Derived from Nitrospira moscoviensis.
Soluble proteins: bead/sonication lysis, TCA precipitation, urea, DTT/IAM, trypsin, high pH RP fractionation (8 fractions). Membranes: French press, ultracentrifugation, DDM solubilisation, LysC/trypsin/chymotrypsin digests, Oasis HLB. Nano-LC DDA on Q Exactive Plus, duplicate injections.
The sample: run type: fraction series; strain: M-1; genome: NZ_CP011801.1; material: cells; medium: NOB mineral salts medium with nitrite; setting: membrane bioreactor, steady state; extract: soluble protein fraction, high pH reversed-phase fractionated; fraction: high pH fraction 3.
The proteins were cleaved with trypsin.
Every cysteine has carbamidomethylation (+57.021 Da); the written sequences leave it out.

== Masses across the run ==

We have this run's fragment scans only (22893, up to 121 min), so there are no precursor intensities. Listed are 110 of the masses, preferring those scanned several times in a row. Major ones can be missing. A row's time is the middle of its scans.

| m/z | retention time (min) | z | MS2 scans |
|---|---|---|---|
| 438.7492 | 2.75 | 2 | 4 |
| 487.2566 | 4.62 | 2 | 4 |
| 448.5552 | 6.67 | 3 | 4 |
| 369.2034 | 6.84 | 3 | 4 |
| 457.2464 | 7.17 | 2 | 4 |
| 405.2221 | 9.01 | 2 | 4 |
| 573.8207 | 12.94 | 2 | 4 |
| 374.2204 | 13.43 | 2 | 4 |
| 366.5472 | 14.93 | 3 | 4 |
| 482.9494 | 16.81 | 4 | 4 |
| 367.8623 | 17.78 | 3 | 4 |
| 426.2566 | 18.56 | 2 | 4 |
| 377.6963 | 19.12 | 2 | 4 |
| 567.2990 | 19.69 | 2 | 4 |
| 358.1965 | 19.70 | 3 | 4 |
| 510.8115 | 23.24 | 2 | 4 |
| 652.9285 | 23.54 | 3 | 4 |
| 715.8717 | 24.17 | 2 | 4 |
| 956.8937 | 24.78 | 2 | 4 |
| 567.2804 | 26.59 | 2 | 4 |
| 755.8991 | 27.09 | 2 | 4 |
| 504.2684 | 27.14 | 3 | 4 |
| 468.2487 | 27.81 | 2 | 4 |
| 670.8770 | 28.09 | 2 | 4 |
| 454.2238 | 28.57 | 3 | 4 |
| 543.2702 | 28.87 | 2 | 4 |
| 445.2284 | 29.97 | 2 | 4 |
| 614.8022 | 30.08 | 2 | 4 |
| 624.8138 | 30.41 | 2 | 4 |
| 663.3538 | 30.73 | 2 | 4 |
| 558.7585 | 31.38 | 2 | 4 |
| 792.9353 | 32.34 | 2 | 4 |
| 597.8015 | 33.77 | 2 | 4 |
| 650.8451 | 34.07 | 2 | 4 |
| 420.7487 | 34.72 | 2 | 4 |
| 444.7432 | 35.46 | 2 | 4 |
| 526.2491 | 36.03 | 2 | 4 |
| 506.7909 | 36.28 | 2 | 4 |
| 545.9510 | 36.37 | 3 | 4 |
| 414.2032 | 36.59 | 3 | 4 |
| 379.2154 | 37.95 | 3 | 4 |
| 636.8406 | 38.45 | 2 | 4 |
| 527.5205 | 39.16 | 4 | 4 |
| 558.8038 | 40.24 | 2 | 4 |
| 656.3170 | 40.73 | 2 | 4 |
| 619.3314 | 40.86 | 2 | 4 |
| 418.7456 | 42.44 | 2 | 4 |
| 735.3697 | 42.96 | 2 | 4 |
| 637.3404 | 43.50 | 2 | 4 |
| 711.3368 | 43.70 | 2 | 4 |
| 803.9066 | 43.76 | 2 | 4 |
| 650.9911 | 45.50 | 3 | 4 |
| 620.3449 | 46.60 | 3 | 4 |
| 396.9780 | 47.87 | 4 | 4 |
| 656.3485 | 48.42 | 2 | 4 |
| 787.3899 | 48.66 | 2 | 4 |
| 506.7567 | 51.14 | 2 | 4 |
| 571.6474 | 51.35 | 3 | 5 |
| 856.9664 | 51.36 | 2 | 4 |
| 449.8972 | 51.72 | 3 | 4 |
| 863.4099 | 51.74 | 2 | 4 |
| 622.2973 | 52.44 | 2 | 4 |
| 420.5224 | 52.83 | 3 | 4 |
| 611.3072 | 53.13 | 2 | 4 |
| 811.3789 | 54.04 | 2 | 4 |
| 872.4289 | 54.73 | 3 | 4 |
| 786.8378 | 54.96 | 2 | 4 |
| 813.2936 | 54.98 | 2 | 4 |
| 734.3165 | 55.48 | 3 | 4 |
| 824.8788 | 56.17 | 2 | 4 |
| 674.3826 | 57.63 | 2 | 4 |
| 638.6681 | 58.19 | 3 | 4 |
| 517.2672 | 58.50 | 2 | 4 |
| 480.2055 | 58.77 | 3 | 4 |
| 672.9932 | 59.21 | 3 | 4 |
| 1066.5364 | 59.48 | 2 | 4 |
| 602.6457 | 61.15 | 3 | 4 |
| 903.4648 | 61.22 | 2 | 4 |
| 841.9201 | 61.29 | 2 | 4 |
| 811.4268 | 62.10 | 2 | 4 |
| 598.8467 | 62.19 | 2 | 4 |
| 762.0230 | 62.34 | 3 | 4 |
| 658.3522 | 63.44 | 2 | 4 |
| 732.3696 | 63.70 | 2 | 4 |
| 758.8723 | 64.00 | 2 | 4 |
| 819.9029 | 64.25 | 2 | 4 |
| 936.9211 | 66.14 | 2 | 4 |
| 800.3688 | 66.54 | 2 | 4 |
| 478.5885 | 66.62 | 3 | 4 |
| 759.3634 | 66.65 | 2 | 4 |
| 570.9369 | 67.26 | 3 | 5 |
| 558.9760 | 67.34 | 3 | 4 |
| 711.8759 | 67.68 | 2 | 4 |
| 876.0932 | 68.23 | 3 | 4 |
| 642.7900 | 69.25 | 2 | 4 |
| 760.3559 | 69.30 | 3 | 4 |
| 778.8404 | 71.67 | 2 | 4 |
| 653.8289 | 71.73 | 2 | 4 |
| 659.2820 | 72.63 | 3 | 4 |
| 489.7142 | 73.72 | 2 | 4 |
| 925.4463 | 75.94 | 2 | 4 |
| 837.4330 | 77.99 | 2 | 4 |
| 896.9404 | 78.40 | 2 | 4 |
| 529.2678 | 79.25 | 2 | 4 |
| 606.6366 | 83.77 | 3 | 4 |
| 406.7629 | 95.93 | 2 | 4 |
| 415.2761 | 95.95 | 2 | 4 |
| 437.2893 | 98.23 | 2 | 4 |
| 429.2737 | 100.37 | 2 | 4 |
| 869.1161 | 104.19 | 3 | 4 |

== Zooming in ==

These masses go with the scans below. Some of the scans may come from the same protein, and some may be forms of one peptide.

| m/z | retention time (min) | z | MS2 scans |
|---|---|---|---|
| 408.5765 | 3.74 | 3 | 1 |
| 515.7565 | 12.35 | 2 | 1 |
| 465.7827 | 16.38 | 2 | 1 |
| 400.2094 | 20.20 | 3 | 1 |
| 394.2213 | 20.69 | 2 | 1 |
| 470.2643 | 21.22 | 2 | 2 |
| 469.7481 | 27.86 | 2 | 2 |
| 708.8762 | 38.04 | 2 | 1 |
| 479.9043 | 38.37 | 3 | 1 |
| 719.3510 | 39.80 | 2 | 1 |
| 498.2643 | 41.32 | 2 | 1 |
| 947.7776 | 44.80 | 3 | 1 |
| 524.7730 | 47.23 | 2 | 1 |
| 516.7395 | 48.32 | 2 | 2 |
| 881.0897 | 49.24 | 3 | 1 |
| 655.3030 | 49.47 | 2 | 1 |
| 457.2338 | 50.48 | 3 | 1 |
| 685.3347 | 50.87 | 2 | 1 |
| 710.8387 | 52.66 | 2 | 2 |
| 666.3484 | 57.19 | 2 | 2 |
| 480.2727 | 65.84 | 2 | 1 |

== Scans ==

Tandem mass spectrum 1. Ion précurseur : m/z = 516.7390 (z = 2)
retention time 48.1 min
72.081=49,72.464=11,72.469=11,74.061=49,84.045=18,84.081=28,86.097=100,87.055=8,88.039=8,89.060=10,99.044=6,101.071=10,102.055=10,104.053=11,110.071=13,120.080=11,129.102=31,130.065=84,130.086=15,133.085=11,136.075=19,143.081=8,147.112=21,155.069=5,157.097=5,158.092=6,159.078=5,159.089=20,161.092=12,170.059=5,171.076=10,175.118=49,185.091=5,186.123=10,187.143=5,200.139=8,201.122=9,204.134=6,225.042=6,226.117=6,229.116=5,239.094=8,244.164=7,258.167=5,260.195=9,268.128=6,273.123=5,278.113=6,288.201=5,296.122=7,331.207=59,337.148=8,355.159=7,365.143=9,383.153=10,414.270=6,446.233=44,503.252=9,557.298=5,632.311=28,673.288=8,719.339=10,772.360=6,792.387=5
Assignments: 175.118 [y1 +R]; 331.207 [y3 +GV]; 446.233 [y4 +D]; 632.311 [y5 +W]; 719.339 [y6 +S]; 158.092 [y1-NH3]; 296.122 [b3-H2O]; 383.153 [b4-H2O]; 84.045 [a1]; 185.091 [a2]; 72.081 [V immonium]; 74.061 [T immonium]; 88.039 [D immonium]; 101.071 [Q immonium]; 159.089 [W immonium]
ID: [Gln->pyro-Glu]-QTTSWDGVR (very high)
Protein: EVE domain-containing protein (NITMOv2_4415, A0A0K2GIL6)

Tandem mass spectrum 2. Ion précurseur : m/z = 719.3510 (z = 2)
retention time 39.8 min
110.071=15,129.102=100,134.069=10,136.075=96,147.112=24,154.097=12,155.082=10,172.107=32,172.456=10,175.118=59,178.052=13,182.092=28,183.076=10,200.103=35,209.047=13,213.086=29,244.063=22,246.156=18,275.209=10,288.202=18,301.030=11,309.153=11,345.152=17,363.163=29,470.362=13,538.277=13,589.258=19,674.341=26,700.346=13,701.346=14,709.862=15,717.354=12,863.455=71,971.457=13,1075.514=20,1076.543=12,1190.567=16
Assignments: 147.112 [y1 +K]; 275.209 [y2 +K]; 863.455 [y7]; 538.277 [y9 2+ +PD]; 200.103 [b2 +QA]; 363.163 [b3 +Y]; 129.102 [y1-H2O]; 182.092 [b2-H2O]; 183.076 [b2-NH3]; 345.152 [b3-H2O]; 172.107 [a2]; 213.086 [internal PD]; 589.258 [internal PTQFD]; 717.354 [internal PTQFDK]; 136.075 [Y immonium]
ID: QAYPDPTQFDKK (high)
Protein: EVE domain-containing protein (NITMOv2_4415, A0A0K2GIL6)

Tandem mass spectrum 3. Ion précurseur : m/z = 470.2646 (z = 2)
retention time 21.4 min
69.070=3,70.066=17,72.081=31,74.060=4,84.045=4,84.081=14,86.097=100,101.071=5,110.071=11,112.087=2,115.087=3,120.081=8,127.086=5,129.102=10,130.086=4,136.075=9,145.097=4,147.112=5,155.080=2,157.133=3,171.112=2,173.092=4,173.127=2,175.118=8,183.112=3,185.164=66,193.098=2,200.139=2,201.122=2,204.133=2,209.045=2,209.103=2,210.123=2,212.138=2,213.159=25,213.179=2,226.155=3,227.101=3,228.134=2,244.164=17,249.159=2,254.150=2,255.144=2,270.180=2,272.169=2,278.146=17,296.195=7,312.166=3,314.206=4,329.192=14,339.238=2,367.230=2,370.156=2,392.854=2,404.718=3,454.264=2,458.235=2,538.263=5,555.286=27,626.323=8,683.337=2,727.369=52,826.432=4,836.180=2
Assignments: 175.118 [y1 +R]; 272.169 [y2 +P]; 329.192 [y3 +G]; 458.235 [y4 +E]; 555.286 [y5 +P]; 278.146 [y5 2+]; 626.323 [y6 +A]; 727.369 [y7 +T]; 826.432 [y8 +V]; 213.159 [b2 +IV]; 314.206 [b3 +T]; 255.144 [y2-NH3]; 312.166 [y3-NH3]; 538.263 [y5-NH3]; 404.718 [y8-H2O 2+]; 296.195 [b3-H2O]; 367.230 [b4-H2O]; 185.164 [a2]; 127.086 [internal GP-CO]; 145.097 [internal TA-CO]; 155.080 [internal GP]; 173.092 [internal TA]; 173.127 [internal VT-CO]; 183.112 [internal VT-H2O]; 201.122 [internal VT]; 227.101 [internal PE]; 70.066 [P immonium]; 72.081 [V immonium]; 74.060 [T immonium]; 84.045 [E-H2O immonium]; 86.097 [L/I immonium]; 112.087 [R-NH3 immonium]
ID: IVTAPEGPR (very high)
Protein: D-alanine aminotransferase (dat, A0A0K2GIU1)

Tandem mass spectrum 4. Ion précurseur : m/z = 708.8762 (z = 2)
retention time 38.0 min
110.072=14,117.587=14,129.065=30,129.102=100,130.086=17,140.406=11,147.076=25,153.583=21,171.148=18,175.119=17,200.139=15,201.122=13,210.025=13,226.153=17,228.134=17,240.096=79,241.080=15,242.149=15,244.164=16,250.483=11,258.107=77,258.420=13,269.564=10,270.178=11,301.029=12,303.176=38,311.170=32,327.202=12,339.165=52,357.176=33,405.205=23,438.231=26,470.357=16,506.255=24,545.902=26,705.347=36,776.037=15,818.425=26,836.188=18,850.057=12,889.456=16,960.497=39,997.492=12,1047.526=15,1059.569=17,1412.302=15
Assignments: 405.205 [y4]; 506.255 [y5 +T]; 705.347 [y7 +AQ]; 818.425 [y8 +L]; 889.456 [y9 +A]; 960.497 [y10 +A]; 1059.569 [y11 +V]; 258.107 [b2 +EQ]; 357.176 [b3 +V]; 129.102 [y1-H2O]; 130.086 [y1-NH3]; 240.096 [b2-H2O]; 241.080 [b2-NH3]; 339.165 [b3-H2O]; 438.231 [b4-H2O]; 200.139 [internal QV-CO]; 228.134 [internal QV]; 242.149 [internal VAA]; 270.178 [internal VVA]; 327.202 [internal QVV]
ID: EQVVAALAQTSGNK picked at isotope +1 (very high)
Protein: Acetoacetate metabolism regulatory protein AtoC (atoC, A0A0K2GEA7)

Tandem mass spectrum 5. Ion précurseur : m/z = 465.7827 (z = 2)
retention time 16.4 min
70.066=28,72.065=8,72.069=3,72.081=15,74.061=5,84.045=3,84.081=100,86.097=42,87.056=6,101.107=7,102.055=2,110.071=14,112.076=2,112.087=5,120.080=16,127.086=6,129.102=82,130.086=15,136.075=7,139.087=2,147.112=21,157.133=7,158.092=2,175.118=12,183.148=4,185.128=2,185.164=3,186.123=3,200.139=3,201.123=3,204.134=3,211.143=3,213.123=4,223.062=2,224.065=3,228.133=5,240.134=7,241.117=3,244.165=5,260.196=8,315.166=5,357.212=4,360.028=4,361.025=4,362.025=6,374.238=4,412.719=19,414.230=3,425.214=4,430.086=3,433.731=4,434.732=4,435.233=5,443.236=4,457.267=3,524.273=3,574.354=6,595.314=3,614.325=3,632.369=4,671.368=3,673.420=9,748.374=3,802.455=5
Assignments: 147.112 [y1 +K]; 260.196 [y2 +I]; 374.238 [y3 +N]; 244.165 [y4 2+ +L]; 574.354 [y5 +S]; 673.420 [y6 +V]; 357.212 [b3 +KEV]; 671.368 [b6 +SLN]; 129.102 [y1-H2O]; 130.086 [y1-NH3]; 240.134 [b2-H2O]; 241.117 [b2-NH3]; 101.107 [a1]; 457.267 [parent-NH3 2+]; 315.166 [internal SLN]; 414.230 [internal VSLN]; 72.081 [V immonium]; 84.045 [E-H2O immonium]; 84.081 [K-NH3 immonium]; 86.097 [L/I immonium]; 87.056 [N immonium]; 102.055 [E immonium]
ID: KEVSLNIK (very high)
Protein: Small ribosomal subunit protein uS13 (rpsM, A0A0K2G9N0)

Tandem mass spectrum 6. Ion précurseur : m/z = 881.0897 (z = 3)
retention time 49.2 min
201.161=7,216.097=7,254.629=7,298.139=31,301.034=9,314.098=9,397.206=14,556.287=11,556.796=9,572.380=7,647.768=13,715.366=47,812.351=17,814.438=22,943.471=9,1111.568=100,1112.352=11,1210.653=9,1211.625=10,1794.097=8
Assignments: no ion series assigned
ID: none found

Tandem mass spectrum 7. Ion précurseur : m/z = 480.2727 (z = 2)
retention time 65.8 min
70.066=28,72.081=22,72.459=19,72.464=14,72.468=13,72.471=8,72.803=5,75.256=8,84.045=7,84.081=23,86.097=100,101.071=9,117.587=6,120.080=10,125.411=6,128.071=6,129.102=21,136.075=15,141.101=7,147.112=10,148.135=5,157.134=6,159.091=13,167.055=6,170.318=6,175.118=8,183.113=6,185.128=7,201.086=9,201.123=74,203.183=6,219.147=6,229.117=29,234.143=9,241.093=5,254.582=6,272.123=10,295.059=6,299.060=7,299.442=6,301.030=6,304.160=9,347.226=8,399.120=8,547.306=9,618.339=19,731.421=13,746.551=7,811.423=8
Assignments: 147.112 [y1 +K]; 234.143 [y2 +S]; 347.226 [y3 +L]; 547.306 [y5 +EA]; 618.339 [y6 +A]; 731.421 [y7 +L]; 229.117 [b2 +DL]; 129.102 [y1-H2O]; 201.123 [a2]; 157.134 [internal LA-CO]; 185.128 [internal LA]; 201.086 [internal AE]; 272.123 [internal AEA]; 84.045 [E-H2O immonium]; 84.081 [K-NH3 immonium]; 86.097 [L/I immonium]
ID: DLLAEALSK (very high)
Protein: Acetoacetate metabolism regulatory protein AtoC (atoC, A0A0K2GEA7)

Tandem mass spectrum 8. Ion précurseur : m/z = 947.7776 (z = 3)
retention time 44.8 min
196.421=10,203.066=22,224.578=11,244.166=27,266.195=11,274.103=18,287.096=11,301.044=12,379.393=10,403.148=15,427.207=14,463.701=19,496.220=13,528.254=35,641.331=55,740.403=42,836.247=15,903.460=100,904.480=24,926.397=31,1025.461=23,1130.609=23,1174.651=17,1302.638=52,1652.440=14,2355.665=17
Assignments: no ion series assigned
ID: none found
A peptide near this m/z would explain some peaks: SDAESKGNHVGDGQGVGDNIYVITHDR, 3+, precursor 947.44. Ions: 203.066 [b2]; 274.103 [b3]; 403.148 [b4]; 427.207 [y3]; 528.254 [y4]; 740.403 [y6]; 926.397 [b9]; 1025.461 [b10]; 1302.638 [y11]

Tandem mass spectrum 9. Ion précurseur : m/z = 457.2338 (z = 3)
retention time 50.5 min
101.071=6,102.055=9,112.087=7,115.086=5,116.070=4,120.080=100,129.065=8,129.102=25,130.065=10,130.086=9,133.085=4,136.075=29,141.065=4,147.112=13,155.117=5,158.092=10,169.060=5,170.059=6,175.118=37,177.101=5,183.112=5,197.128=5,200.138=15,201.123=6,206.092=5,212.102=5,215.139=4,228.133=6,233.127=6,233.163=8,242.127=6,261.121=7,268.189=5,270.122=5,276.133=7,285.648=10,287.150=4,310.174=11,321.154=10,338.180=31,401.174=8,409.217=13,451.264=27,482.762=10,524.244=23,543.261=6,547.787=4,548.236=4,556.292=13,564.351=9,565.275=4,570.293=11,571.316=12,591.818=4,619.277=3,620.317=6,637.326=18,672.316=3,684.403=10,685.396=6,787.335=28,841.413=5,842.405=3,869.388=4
Assignments: 175.118 [y1 +R]; 338.180 [y2 +Y]; 451.264 [y3 +L]; 564.351 [y4 +L]; 482.762 [y7 2+ +RED]; 556.292 [y8 2+ +F]; 591.818 [y9 2+ +A]; 620.317 [y10 2+ +G]; 158.092 [y1-NH3]; 321.154 [y2-NH3]; 547.787 [y8-NH3 2+]; 169.060 [b2-H2O]; 543.261 [b5-H2O]; 672.316 [b6-H2O]; 787.335 [b7-H2O]; 102.055 [a1]; 101.071 [internal GA-CO]; 129.065 [internal GA]; 276.133 [internal GAF]; 401.174 [internal RED]; 112.087 [R-NH3 immonium]; 120.080 [F immonium]; 136.075 [Y immonium]
ID: EGAFREDLLYR picked at isotope +1 (very high)
Protein: Acetoacetate metabolism regulatory protein AtoC (atoC, A0A0K2GEA7)

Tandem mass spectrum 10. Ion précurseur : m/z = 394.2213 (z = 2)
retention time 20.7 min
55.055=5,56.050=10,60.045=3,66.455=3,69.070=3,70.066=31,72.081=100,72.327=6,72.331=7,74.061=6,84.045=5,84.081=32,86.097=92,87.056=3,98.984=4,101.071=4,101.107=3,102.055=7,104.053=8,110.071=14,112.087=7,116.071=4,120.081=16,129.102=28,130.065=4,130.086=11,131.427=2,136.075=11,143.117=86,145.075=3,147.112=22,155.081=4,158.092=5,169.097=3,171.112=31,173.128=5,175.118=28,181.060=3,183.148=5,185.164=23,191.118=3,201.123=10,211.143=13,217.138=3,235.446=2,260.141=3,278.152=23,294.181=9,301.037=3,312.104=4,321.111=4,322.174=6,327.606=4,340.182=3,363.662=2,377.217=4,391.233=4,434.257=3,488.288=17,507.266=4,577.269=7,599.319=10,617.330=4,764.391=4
Assignments: 147.112 [y1 +K]; 278.152 [y2 +M]; 391.233 [y3 +L]; 488.288 [y4 +P]; 617.330 [y5 +E]; 171.112 [b2 +AV]; 129.102 [y1-H2O]; 130.086 [y1-NH3]; 260.141 [y2-H2O]; 599.319 [y5-H2O]; 143.117 [a2]; 183.148 [internal PL-CO]; 211.143 [internal PL]; 70.066 [P immonium]; 72.081 [V immonium]; 84.045 [E-H2O immonium]; 84.081 [K-NH3 immonium]; 86.097 [L/I immonium]; 101.107 [K immonium]; 102.055 [E immonium]; 104.053 [M immonium]
ID: AVEPLMK (very high)
Protein: HEAT repeat domain-containing protein (NITMOv2_4497, A0A0K2GIV6)

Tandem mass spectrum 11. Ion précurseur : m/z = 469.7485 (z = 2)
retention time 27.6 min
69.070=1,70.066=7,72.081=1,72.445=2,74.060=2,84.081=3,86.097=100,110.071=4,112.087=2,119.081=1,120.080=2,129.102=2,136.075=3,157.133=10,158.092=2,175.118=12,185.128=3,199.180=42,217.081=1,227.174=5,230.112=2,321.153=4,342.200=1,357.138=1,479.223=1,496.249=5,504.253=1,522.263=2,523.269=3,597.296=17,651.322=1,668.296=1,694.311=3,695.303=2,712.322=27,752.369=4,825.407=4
Assignments: 175.118 [y1 +R]; 496.249 [y4 +GTY]; 597.296 [y5 +T]; 712.322 [y6 +D]; 825.407 [y7 +I]; 227.174 [b2 +LI]; 342.200 [b3 +D]; 158.092 [y1-NH3]; 321.153 [y2-NH3]; 479.223 [y4-NH3]; 694.311 [y6-H2O]; 695.303 [y6-NH3]; 199.180 [a2]; 217.081 [internal DT]; 74.060 [T immonium]; 86.097 [L/I immonium]; 112.087 [R-NH3 immonium]; 136.075 [Y immonium]
ID: LIDTGTYR (very high)
Protein: Small ribosomal subunit protein uS13 (rpsM, A0A0K2G9N0)

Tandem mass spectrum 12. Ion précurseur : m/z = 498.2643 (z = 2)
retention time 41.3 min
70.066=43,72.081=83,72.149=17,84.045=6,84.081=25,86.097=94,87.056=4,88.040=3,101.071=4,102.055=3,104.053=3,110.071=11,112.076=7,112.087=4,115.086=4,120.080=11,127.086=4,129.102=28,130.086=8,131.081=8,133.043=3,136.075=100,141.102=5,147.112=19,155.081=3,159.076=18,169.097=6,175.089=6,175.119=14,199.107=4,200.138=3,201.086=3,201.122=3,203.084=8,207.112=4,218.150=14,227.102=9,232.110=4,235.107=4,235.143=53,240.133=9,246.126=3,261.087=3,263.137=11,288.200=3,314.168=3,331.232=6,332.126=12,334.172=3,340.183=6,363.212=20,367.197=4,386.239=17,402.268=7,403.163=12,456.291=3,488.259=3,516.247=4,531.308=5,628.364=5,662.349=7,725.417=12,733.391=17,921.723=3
Assignments: 147.112 [y1 +K]; 218.150 [y2 +A]; 331.232 [y3 +L]; 402.268 [y4 +A]; 531.308 [y5 +E]; 662.349 [y6 +M]; 733.391 [y7 +A]; 367.197 [y7 2+]; 263.137 [b2 +VY]; 334.172 [b3 +A]; 129.102 [y1-H2O]; 130.086 [y1-NH3]; 200.138 [y2-H2O]; 201.122 [y2-NH3]; 235.143 [a2]; 175.089 [internal AM-CO]; 201.086 [internal EA]; 203.084 [internal AM]; 207.112 [internal YA-CO]; 235.107 [internal YA]; 261.087 [internal ME]; 314.168 [internal EAL]; 332.126 [internal AME]; 403.163 [internal AMEA]; 72.081 [V immonium]; 84.045 [E-H2O immonium]; 84.081 [K-NH3 immonium]; 86.097 [L/I immonium]; 102.055 [E immonium]; 104.053 [M immonium]; 136.075 [Y immonium]
ID: VYAMEALAK (very high)
Protein: HEAT repeat domain-containing protein (NITMOv2_4497, A0A0K2GIV6)

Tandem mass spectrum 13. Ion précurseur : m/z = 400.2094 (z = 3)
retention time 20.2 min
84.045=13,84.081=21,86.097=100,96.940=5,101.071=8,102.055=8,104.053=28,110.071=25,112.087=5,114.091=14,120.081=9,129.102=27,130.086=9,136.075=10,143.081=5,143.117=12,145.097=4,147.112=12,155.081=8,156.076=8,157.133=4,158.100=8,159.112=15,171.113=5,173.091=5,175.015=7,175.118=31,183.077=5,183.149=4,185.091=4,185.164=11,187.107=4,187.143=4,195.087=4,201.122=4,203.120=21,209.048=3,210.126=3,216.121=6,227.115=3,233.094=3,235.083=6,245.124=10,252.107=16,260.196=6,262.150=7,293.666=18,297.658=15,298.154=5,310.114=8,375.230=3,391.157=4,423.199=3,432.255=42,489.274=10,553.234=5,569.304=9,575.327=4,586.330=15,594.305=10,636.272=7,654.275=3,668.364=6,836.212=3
Assignments: 175.118 [y1 +R]; 262.150 [y2 +S]; 375.230 [y3 +I]; 432.255 [y4 +G]; 252.107 [b2 +NH]; 553.234 [b5 +TAE]; 654.275 [b6 +T]; 245.124 [y2-NH3]; 235.083 [b2-NH3]; 636.272 [b6-H2O]; 84.045 [E-H2O immonium]; 86.097 [L/I immonium]; 102.055 [E immonium]; 110.071 [H immonium]; 112.087 [R-NH3 immonium]
ID: NHTAETLGISR (very high)
Protein: Acetoacetate metabolism regulatory protein AtoC (atoC, A0A0K2GEA7)

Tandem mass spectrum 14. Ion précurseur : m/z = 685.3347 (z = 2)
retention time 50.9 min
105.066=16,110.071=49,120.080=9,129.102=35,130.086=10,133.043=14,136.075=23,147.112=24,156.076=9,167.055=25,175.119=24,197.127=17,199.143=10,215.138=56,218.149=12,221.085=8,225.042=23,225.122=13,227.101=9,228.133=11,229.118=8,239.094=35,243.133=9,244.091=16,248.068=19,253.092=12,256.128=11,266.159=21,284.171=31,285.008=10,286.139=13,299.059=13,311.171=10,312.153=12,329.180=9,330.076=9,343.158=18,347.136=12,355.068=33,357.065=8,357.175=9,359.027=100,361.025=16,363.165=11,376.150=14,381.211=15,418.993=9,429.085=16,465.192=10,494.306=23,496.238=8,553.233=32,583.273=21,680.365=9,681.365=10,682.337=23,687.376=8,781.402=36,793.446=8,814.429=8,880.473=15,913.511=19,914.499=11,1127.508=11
Assignments: 147.112 [y1 +K]; 218.149 [y2 +A]; 381.211 [y3 +Y]; 496.238 [y4 +D]; 583.273 [y5 +S]; 682.337 [y6 +V]; 781.402 [y7 +V]; 880.473 [y8 +V]; 243.133 [b2 +EL]; 129.102 [y1-H2O]; 130.086 [y1-NH3]; 225.122 [b2-H2O]; 312.153 [b3-H2O]; 215.138 [a2]; 347.136 [internal SCV]; 465.192 [internal VSDY]; 133.043 [C(cam) immonium]; 136.075 [Y immonium]
ID: ELSCVVVSDYAK (very high)
Protein: D-beta-D-heptose 7-phosphate kinase, domain I of bifunctional protein HldE (rfaEa, A0A0K2GFG7)

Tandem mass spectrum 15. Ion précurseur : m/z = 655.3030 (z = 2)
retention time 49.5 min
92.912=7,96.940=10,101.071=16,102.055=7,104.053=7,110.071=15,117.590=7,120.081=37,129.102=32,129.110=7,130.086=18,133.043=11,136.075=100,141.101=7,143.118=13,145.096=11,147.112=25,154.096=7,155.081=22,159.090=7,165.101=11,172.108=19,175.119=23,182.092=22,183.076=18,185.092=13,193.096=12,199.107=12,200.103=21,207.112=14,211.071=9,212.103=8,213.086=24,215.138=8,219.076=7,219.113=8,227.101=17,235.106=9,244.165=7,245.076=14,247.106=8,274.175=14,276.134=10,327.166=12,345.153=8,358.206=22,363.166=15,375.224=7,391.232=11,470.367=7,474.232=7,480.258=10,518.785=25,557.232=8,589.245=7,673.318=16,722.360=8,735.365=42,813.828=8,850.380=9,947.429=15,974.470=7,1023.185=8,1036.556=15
Relative to scan 2, this peptide measures about 128.10 Da lighter. Recurring here: scan 2's b2, b3 and y1. Shifted by that mass, divided by the ion's charge: scan 2's y7 to 735.365 (y6 here), y9 2+ to 474.232 (y8 2+ here).
Assignments: 147.112 [y1 +K]; 735.365 [y6]; 850.380 [y7 +D]; 474.232 [y8 2+ +P]; 200.103 [b2 +QA]; 363.166 [b3 +Y]; 129.102 [y1-H2O]; 130.086 [y1-NH3]; 182.092 [b2-H2O]; 183.076 [b2-NH3]; 345.153 [b3-H2O]; 557.232 [b5-H2O]; 101.071 [a1]; 172.108 [a2]; 185.092 [internal PD-CO]; 199.107 [internal PT]; 207.112 [internal AY-CO]; 213.086 [internal PD]; 235.106 [internal AY]; 276.134 [internal QF]; 327.166 [internal PTQ]; 120.081 [F immonium]; 136.075 [Y immonium]
ID: QAYPDPTQFDK (very high)
Protein: EVE domain-containing protein (NITMOv2_4415, A0A0K2GIL6)

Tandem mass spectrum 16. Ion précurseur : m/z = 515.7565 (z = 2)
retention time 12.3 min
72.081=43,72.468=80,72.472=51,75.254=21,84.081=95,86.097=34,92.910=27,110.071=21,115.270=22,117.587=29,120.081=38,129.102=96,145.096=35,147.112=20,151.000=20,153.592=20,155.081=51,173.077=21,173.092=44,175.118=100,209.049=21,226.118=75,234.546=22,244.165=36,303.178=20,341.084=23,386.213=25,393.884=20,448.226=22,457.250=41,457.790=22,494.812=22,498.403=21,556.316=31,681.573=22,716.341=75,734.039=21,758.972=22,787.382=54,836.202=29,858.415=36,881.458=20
Assignments: 175.118 [y1 +R]; 386.213 [y4 +GGP]; 457.250 [y5 +A]; 556.316 [y6 +V]; 716.341 [y7 +C]; 787.382 [y8 +A]; 858.415 [y9 +A]; 173.092 [b2 +AT]; 155.081 [b2-H2O]; 226.118 [b3-H2O]; 145.096 [a2]; 72.081 [V immonium]
ID: ATAACVAGGPR (very high)
Protein: HEAT repeat domain-containing protein (NITMOv2_4497, A0A0K2GIV6)

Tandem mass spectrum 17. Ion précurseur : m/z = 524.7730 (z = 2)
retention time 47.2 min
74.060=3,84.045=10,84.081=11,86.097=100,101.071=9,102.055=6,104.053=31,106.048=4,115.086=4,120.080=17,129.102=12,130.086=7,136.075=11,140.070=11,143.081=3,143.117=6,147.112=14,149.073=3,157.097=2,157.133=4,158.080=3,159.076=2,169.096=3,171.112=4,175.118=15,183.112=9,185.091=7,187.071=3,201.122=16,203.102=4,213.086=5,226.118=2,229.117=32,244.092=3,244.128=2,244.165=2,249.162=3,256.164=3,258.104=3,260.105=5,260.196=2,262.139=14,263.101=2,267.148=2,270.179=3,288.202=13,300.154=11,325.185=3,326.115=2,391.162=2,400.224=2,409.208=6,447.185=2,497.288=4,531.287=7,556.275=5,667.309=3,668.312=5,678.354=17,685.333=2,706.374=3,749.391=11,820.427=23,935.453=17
Assignments: 175.118 [y1 +R]; 288.202 [y2 +L]; 531.287 [y4 +NE]; 678.354 [y5 +F]; 749.391 [y6 +A]; 820.427 [y7 +A]; 935.453 [y8 +D]; 229.117 [b2 +ID]; 300.154 [b3 +A]; 201.122 [a2]; 115.086 [internal AA-CO]; 143.081 [internal AA]; 159.076 [internal DA-CO]; 187.071 [internal DA]; 244.092 [internal NE]; 391.162 [internal FNE]; 84.045 [E-H2O immonium]; 86.097 [L/I immonium]; 102.055 [E immonium]; 120.080 [F immonium]
ID: IDAAFNELR (very high)
Protein: HEAT repeat domain-containing protein (NITMOv2_4497, A0A0K2GIV6)

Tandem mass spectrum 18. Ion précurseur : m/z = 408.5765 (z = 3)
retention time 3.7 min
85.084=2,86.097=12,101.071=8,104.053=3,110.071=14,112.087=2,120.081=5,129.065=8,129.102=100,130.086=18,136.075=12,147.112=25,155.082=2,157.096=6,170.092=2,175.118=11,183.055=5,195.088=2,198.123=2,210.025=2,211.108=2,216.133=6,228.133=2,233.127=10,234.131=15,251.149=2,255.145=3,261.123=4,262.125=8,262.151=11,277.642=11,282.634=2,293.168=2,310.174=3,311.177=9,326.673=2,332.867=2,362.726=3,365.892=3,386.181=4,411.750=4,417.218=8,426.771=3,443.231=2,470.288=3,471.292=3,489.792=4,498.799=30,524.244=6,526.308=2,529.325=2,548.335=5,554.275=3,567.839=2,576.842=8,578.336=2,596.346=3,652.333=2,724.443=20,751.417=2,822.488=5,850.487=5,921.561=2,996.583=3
Assignments: 147.112 [y1 +K]; 471.292 [y5]; 724.443 [y7 +PR]; 362.726 [y7 2+]; 426.771 [y8 2+ +K]; 470.288 [y9 2+ +S]; 996.583 [y10 +G]; 498.799 [y10 2+]; 332.867 [y10 3+]; 548.335 [y11 2+ +V]; 365.892 [y11 3+]; 576.842 [y12 2+ +G]; 129.065 [b2 +AG]; 228.133 [b3 +V]; 850.487 [b9]; 129.102 [y1-H2O]; 130.086 [y1-NH3]; 921.561 [y9-H2O]; 489.792 [y10-H2O 2+]; 567.839 [y12-H2O 2+]; 101.071 [a2]; 822.488 [a9]; 578.336 [internal PRPAGV]; 112.087 [R-NH3 immonium]
ID: AGVGSKPRPAGVK (very high)
Protein: Small ribosomal subunit protein uS13 (rpsM, A0A0K2G9N0)

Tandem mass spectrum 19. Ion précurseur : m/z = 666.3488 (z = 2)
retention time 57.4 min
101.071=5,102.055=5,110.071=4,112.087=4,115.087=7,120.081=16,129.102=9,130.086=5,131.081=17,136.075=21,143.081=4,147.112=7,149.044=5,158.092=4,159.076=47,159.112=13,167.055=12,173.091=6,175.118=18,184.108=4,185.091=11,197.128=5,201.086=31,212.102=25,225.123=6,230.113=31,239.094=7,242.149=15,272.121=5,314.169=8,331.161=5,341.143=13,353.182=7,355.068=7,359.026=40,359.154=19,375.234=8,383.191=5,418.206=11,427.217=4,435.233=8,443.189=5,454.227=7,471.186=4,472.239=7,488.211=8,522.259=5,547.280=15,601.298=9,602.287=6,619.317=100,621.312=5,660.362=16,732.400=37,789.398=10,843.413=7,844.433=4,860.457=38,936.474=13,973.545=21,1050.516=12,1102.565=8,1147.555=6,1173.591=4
Assignments: 175.118 [y1 +R]; 435.233 [y3 +PY]; 522.259 [y4 +S]; 619.317 [y5 +P]; 732.400 [y6 +L]; 860.457 [y7 +Q]; 973.545 [y8 +L]; 159.076 [b2 +SA]; 230.113 [b3 +A]; 359.154 [b4 +E]; 472.239 [b5 +L]; 158.092 [y1-NH3]; 418.206 [y3-NH3]; 602.287 [y5-NH3]; 212.102 [b3-H2O]; 341.143 [b4-H2O]; 454.227 [b5-H2O]; 131.081 [a2]; 331.161 [a4]; 115.087 [internal AA-CO]; 143.081 [internal AA]; 173.091 [internal AE-CO]; 185.091 [internal PS]; 201.086 [internal AE]; 242.149 [internal LQ]; 272.121 [internal AAE]; 314.169 [internal AEL]; 101.071 [Q immonium]; 102.055 [E immonium]; 112.087 [R-NH3 immonium]; 136.075 [Y immonium]
ID: SAAELQLPSPYR (very high)
Protein: D-alanine aminotransferase (dat, A0A0K2GIU1)

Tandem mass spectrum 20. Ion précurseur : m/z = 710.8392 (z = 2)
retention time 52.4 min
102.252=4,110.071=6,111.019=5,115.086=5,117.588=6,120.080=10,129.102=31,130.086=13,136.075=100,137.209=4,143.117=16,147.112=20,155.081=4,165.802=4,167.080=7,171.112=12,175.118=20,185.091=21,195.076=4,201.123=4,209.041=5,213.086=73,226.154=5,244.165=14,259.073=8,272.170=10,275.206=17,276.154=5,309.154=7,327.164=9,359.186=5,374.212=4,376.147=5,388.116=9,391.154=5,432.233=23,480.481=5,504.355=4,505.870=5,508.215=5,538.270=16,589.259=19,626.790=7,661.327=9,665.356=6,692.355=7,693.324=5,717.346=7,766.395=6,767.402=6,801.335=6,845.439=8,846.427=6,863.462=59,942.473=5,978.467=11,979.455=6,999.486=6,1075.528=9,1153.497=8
Relative to scan 2, the neutral mass is about 17.02 Da lighter. The peaks in common include scan 2's y1, y2, y7 and y9 2+.
Assignments: 147.112 [y1 +K]; 275.206 [y2 +K]; 665.356 [y5 +QFD]; 766.395 [y6 +T]; 863.462 [y7 +P]; 432.233 [y7 2+]; 978.467 [y8 +D]; 1075.528 [y9 +P]; 538.270 [y9 2+]; 129.102 [y1-H2O]; 130.086 [y1-NH3]; 845.439 [y7-H2O]; 846.427 [y7-NH3]; 155.081 [a2]; 185.091 [internal PD-CO]; 213.086 [internal PD]; 309.154 [internal PTQ-H2O]; 327.164 [internal PTQ]; 376.147 [internal YPD]; 589.259 [internal PTQFD]; 120.080 [F immonium]; 136.075 [Y immonium]
ID: [Gln->pyro-Glu]-QAYPDPTQFDKK (very high)
Protein: EVE domain-containing protein (NITMOv2_4415, A0A0K2GIL6)

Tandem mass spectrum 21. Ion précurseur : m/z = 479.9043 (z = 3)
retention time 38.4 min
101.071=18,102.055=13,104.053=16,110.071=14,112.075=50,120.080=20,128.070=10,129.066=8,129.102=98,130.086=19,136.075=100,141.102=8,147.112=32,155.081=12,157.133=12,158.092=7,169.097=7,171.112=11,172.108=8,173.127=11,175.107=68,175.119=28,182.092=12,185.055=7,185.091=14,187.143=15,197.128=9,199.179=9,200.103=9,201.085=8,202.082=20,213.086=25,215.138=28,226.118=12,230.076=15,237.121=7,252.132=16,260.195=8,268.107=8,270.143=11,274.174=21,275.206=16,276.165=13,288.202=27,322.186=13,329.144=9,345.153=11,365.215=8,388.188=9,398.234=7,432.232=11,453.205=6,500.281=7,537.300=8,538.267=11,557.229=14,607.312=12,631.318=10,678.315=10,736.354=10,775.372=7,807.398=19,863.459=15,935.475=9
The same neutral mass as scan 2, at another charge. Shared peaks include scan 2's b2, y1, y2, y7 and y9 2+.
Assignments: 147.112 [y1 +K]; 275.206 [y2 +K]; 537.300 [y4 +FD]; 863.459 [y7 +PTQ]; 432.232 [y7 2+]; 538.267 [y9 2+ +PD]; 200.103 [b2 +QA]; 129.102 [y1-H2O]; 130.086 [y1-NH3]; 182.092 [b2-H2O]; 345.153 [b3-H2O]; 557.229 [b5-H2O]; 101.071 [a1]; 172.108 [a2]; 120.080 [F immonium]; 136.075 [Y immonium]
ID: QAYPDPTQFDKK (very high)
Protein: EVE domain-containing protein (NITMOv2_4415, A0A0K2GIL6)

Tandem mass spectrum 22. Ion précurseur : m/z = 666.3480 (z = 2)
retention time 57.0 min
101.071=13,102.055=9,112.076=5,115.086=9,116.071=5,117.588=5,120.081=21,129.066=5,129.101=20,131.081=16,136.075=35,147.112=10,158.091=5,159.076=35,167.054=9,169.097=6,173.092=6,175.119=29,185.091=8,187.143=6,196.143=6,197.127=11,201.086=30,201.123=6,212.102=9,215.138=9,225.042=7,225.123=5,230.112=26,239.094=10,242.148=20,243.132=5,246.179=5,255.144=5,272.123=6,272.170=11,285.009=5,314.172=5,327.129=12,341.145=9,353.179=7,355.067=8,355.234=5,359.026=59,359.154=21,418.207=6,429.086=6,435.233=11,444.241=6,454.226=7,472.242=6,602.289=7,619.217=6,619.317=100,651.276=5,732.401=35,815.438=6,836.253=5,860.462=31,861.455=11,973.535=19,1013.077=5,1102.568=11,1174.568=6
The same precursor as scan 19 and at about the same time. Recurring here: that scan's b4, b5, y1, y3, y5, y6, y7 and y8.
Assignments: 175.119 [y1 +R]; 435.233 [y3 +PY]; 619.317 [y5 +PS]; 732.401 [y6 +L]; 860.462 [y7 +Q]; 973.535 [y8 +L]; 159.076 [b2 +SA]; 230.112 [b3 +A]; 359.154 [b4 +E]; 472.242 [b5 +L]; 158.091 [y1-NH3]; 418.207 [y3-NH3]; 602.289 [y5-NH3]; 212.102 [b3-H2O]; 341.145 [b4-H2O]; 454.226 [b5-H2O]; 131.081 [a2]; 444.241 [a5]; 173.092 [internal AE-CO]; 185.091 [internal PS]; 201.086 [internal AE]; 215.138 [internal EL-CO]; 225.123 [internal EL-H2O]; 242.148 [internal LQ]; 243.132 [internal EL]; 272.123 [internal AAE]; 314.172 [internal AEL]; 355.234 [internal LQL]; 101.071 [Q immonium]; 102.055 [E immonium]; 136.075 [Y immonium]
ID: SAAELQLPSPYR (very high)
Protein: D-alanine aminotransferase (dat, A0A0K2GIU1)

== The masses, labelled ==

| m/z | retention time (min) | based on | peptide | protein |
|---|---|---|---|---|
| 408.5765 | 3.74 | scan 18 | AGVGSKPRPAGVK | rpsM |
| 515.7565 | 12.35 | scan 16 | ATAACVAGGPR | HEAT repeat domain-containing protein (A0A0K2GIV6) |
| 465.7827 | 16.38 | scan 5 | KEVSLNIK | rpsM |
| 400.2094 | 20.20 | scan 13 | NHTAETLGISR | atoC |
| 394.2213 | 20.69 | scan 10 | AVEPLMK | HEAT repeat domain-containing protein (A0A0K2GIV6) |
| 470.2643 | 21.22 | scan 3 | IVTAPEGPR | dat |
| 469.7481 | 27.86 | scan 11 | LIDTGTYR | rpsM |
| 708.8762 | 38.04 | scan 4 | EQVVAALAQTSGNK picked at isotope +1 | atoC |
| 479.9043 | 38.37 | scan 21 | QAYPDPTQFDKK | EVE domain-containing protein (A0A0K2GIL6) |
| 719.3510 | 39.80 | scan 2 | QAYPDPTQFDKK | EVE domain-containing protein (A0A0K2GIL6) |
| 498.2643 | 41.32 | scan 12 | VYAMEALAK | HEAT repeat domain-containing protein (A0A0K2GIV6) |
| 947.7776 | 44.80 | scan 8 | unlabelled | - |
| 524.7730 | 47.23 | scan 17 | IDAAFNELR | HEAT repeat domain-containing protein (A0A0K2GIV6) |
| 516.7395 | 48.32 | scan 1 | [Gln->pyro-Glu]-QTTSWDGVR | EVE domain-containing protein (A0A0K2GIL6) |
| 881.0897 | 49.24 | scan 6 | unlabelled | - |
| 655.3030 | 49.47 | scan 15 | QAYPDPTQFDK | EVE domain-containing protein (A0A0K2GIL6) |
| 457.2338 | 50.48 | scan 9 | EGAFREDLLYR picked at isotope +1 | atoC |
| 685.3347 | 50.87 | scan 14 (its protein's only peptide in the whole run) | ELSCVVVSDYAK | rfaEa (rests on one peptide) |
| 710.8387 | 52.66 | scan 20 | [Gln->pyro-Glu]-QAYPDPTQFDKK | EVE domain-containing protein (A0A0K2GIL6) |
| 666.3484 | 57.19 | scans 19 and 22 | SAAELQLPSPYR | dat |
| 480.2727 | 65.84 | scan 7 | DLLAEALSK | atoC |

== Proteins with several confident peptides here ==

- Scans 1, 2, 15, 20 and 21: 3 peptides of EVE domain-containing protein (NITMOv2_4415, A0A0K2GIL6). These scans cover residues 35-43 and 81-92 of its 164 residues.
- Scans 3, 19 and 22: 2 peptides of D-alanine aminotransferase (dat, A0A0K2GIU1). These scans cover residues 65-76 and 202-210 of its 288 residues.
- Scans 4, 7, 9 and 13: 4 peptides of Acetoacetate metabolism regulatory protein AtoC (atoC, A0A0K2GEA7). These scans cover residues 19-27, 296-306 and 418-442 of its 458 residues.
- Scans 5, 11 and 18: 3 peptides of Small ribosomal subunit protein uS13 (rpsM, A0A0K2G9N0). These scans cover residues 72-79, 81-88 and 115-127 of its 130 residues.
- Scans 10, 12, 16 and 17: 4 peptides of HEAT repeat domain-containing protein (NITMOv2_4497, A0A0K2GIV6). These scans cover residues 24-34, 192-200, 257-263 and 304-312 of its 365 residues.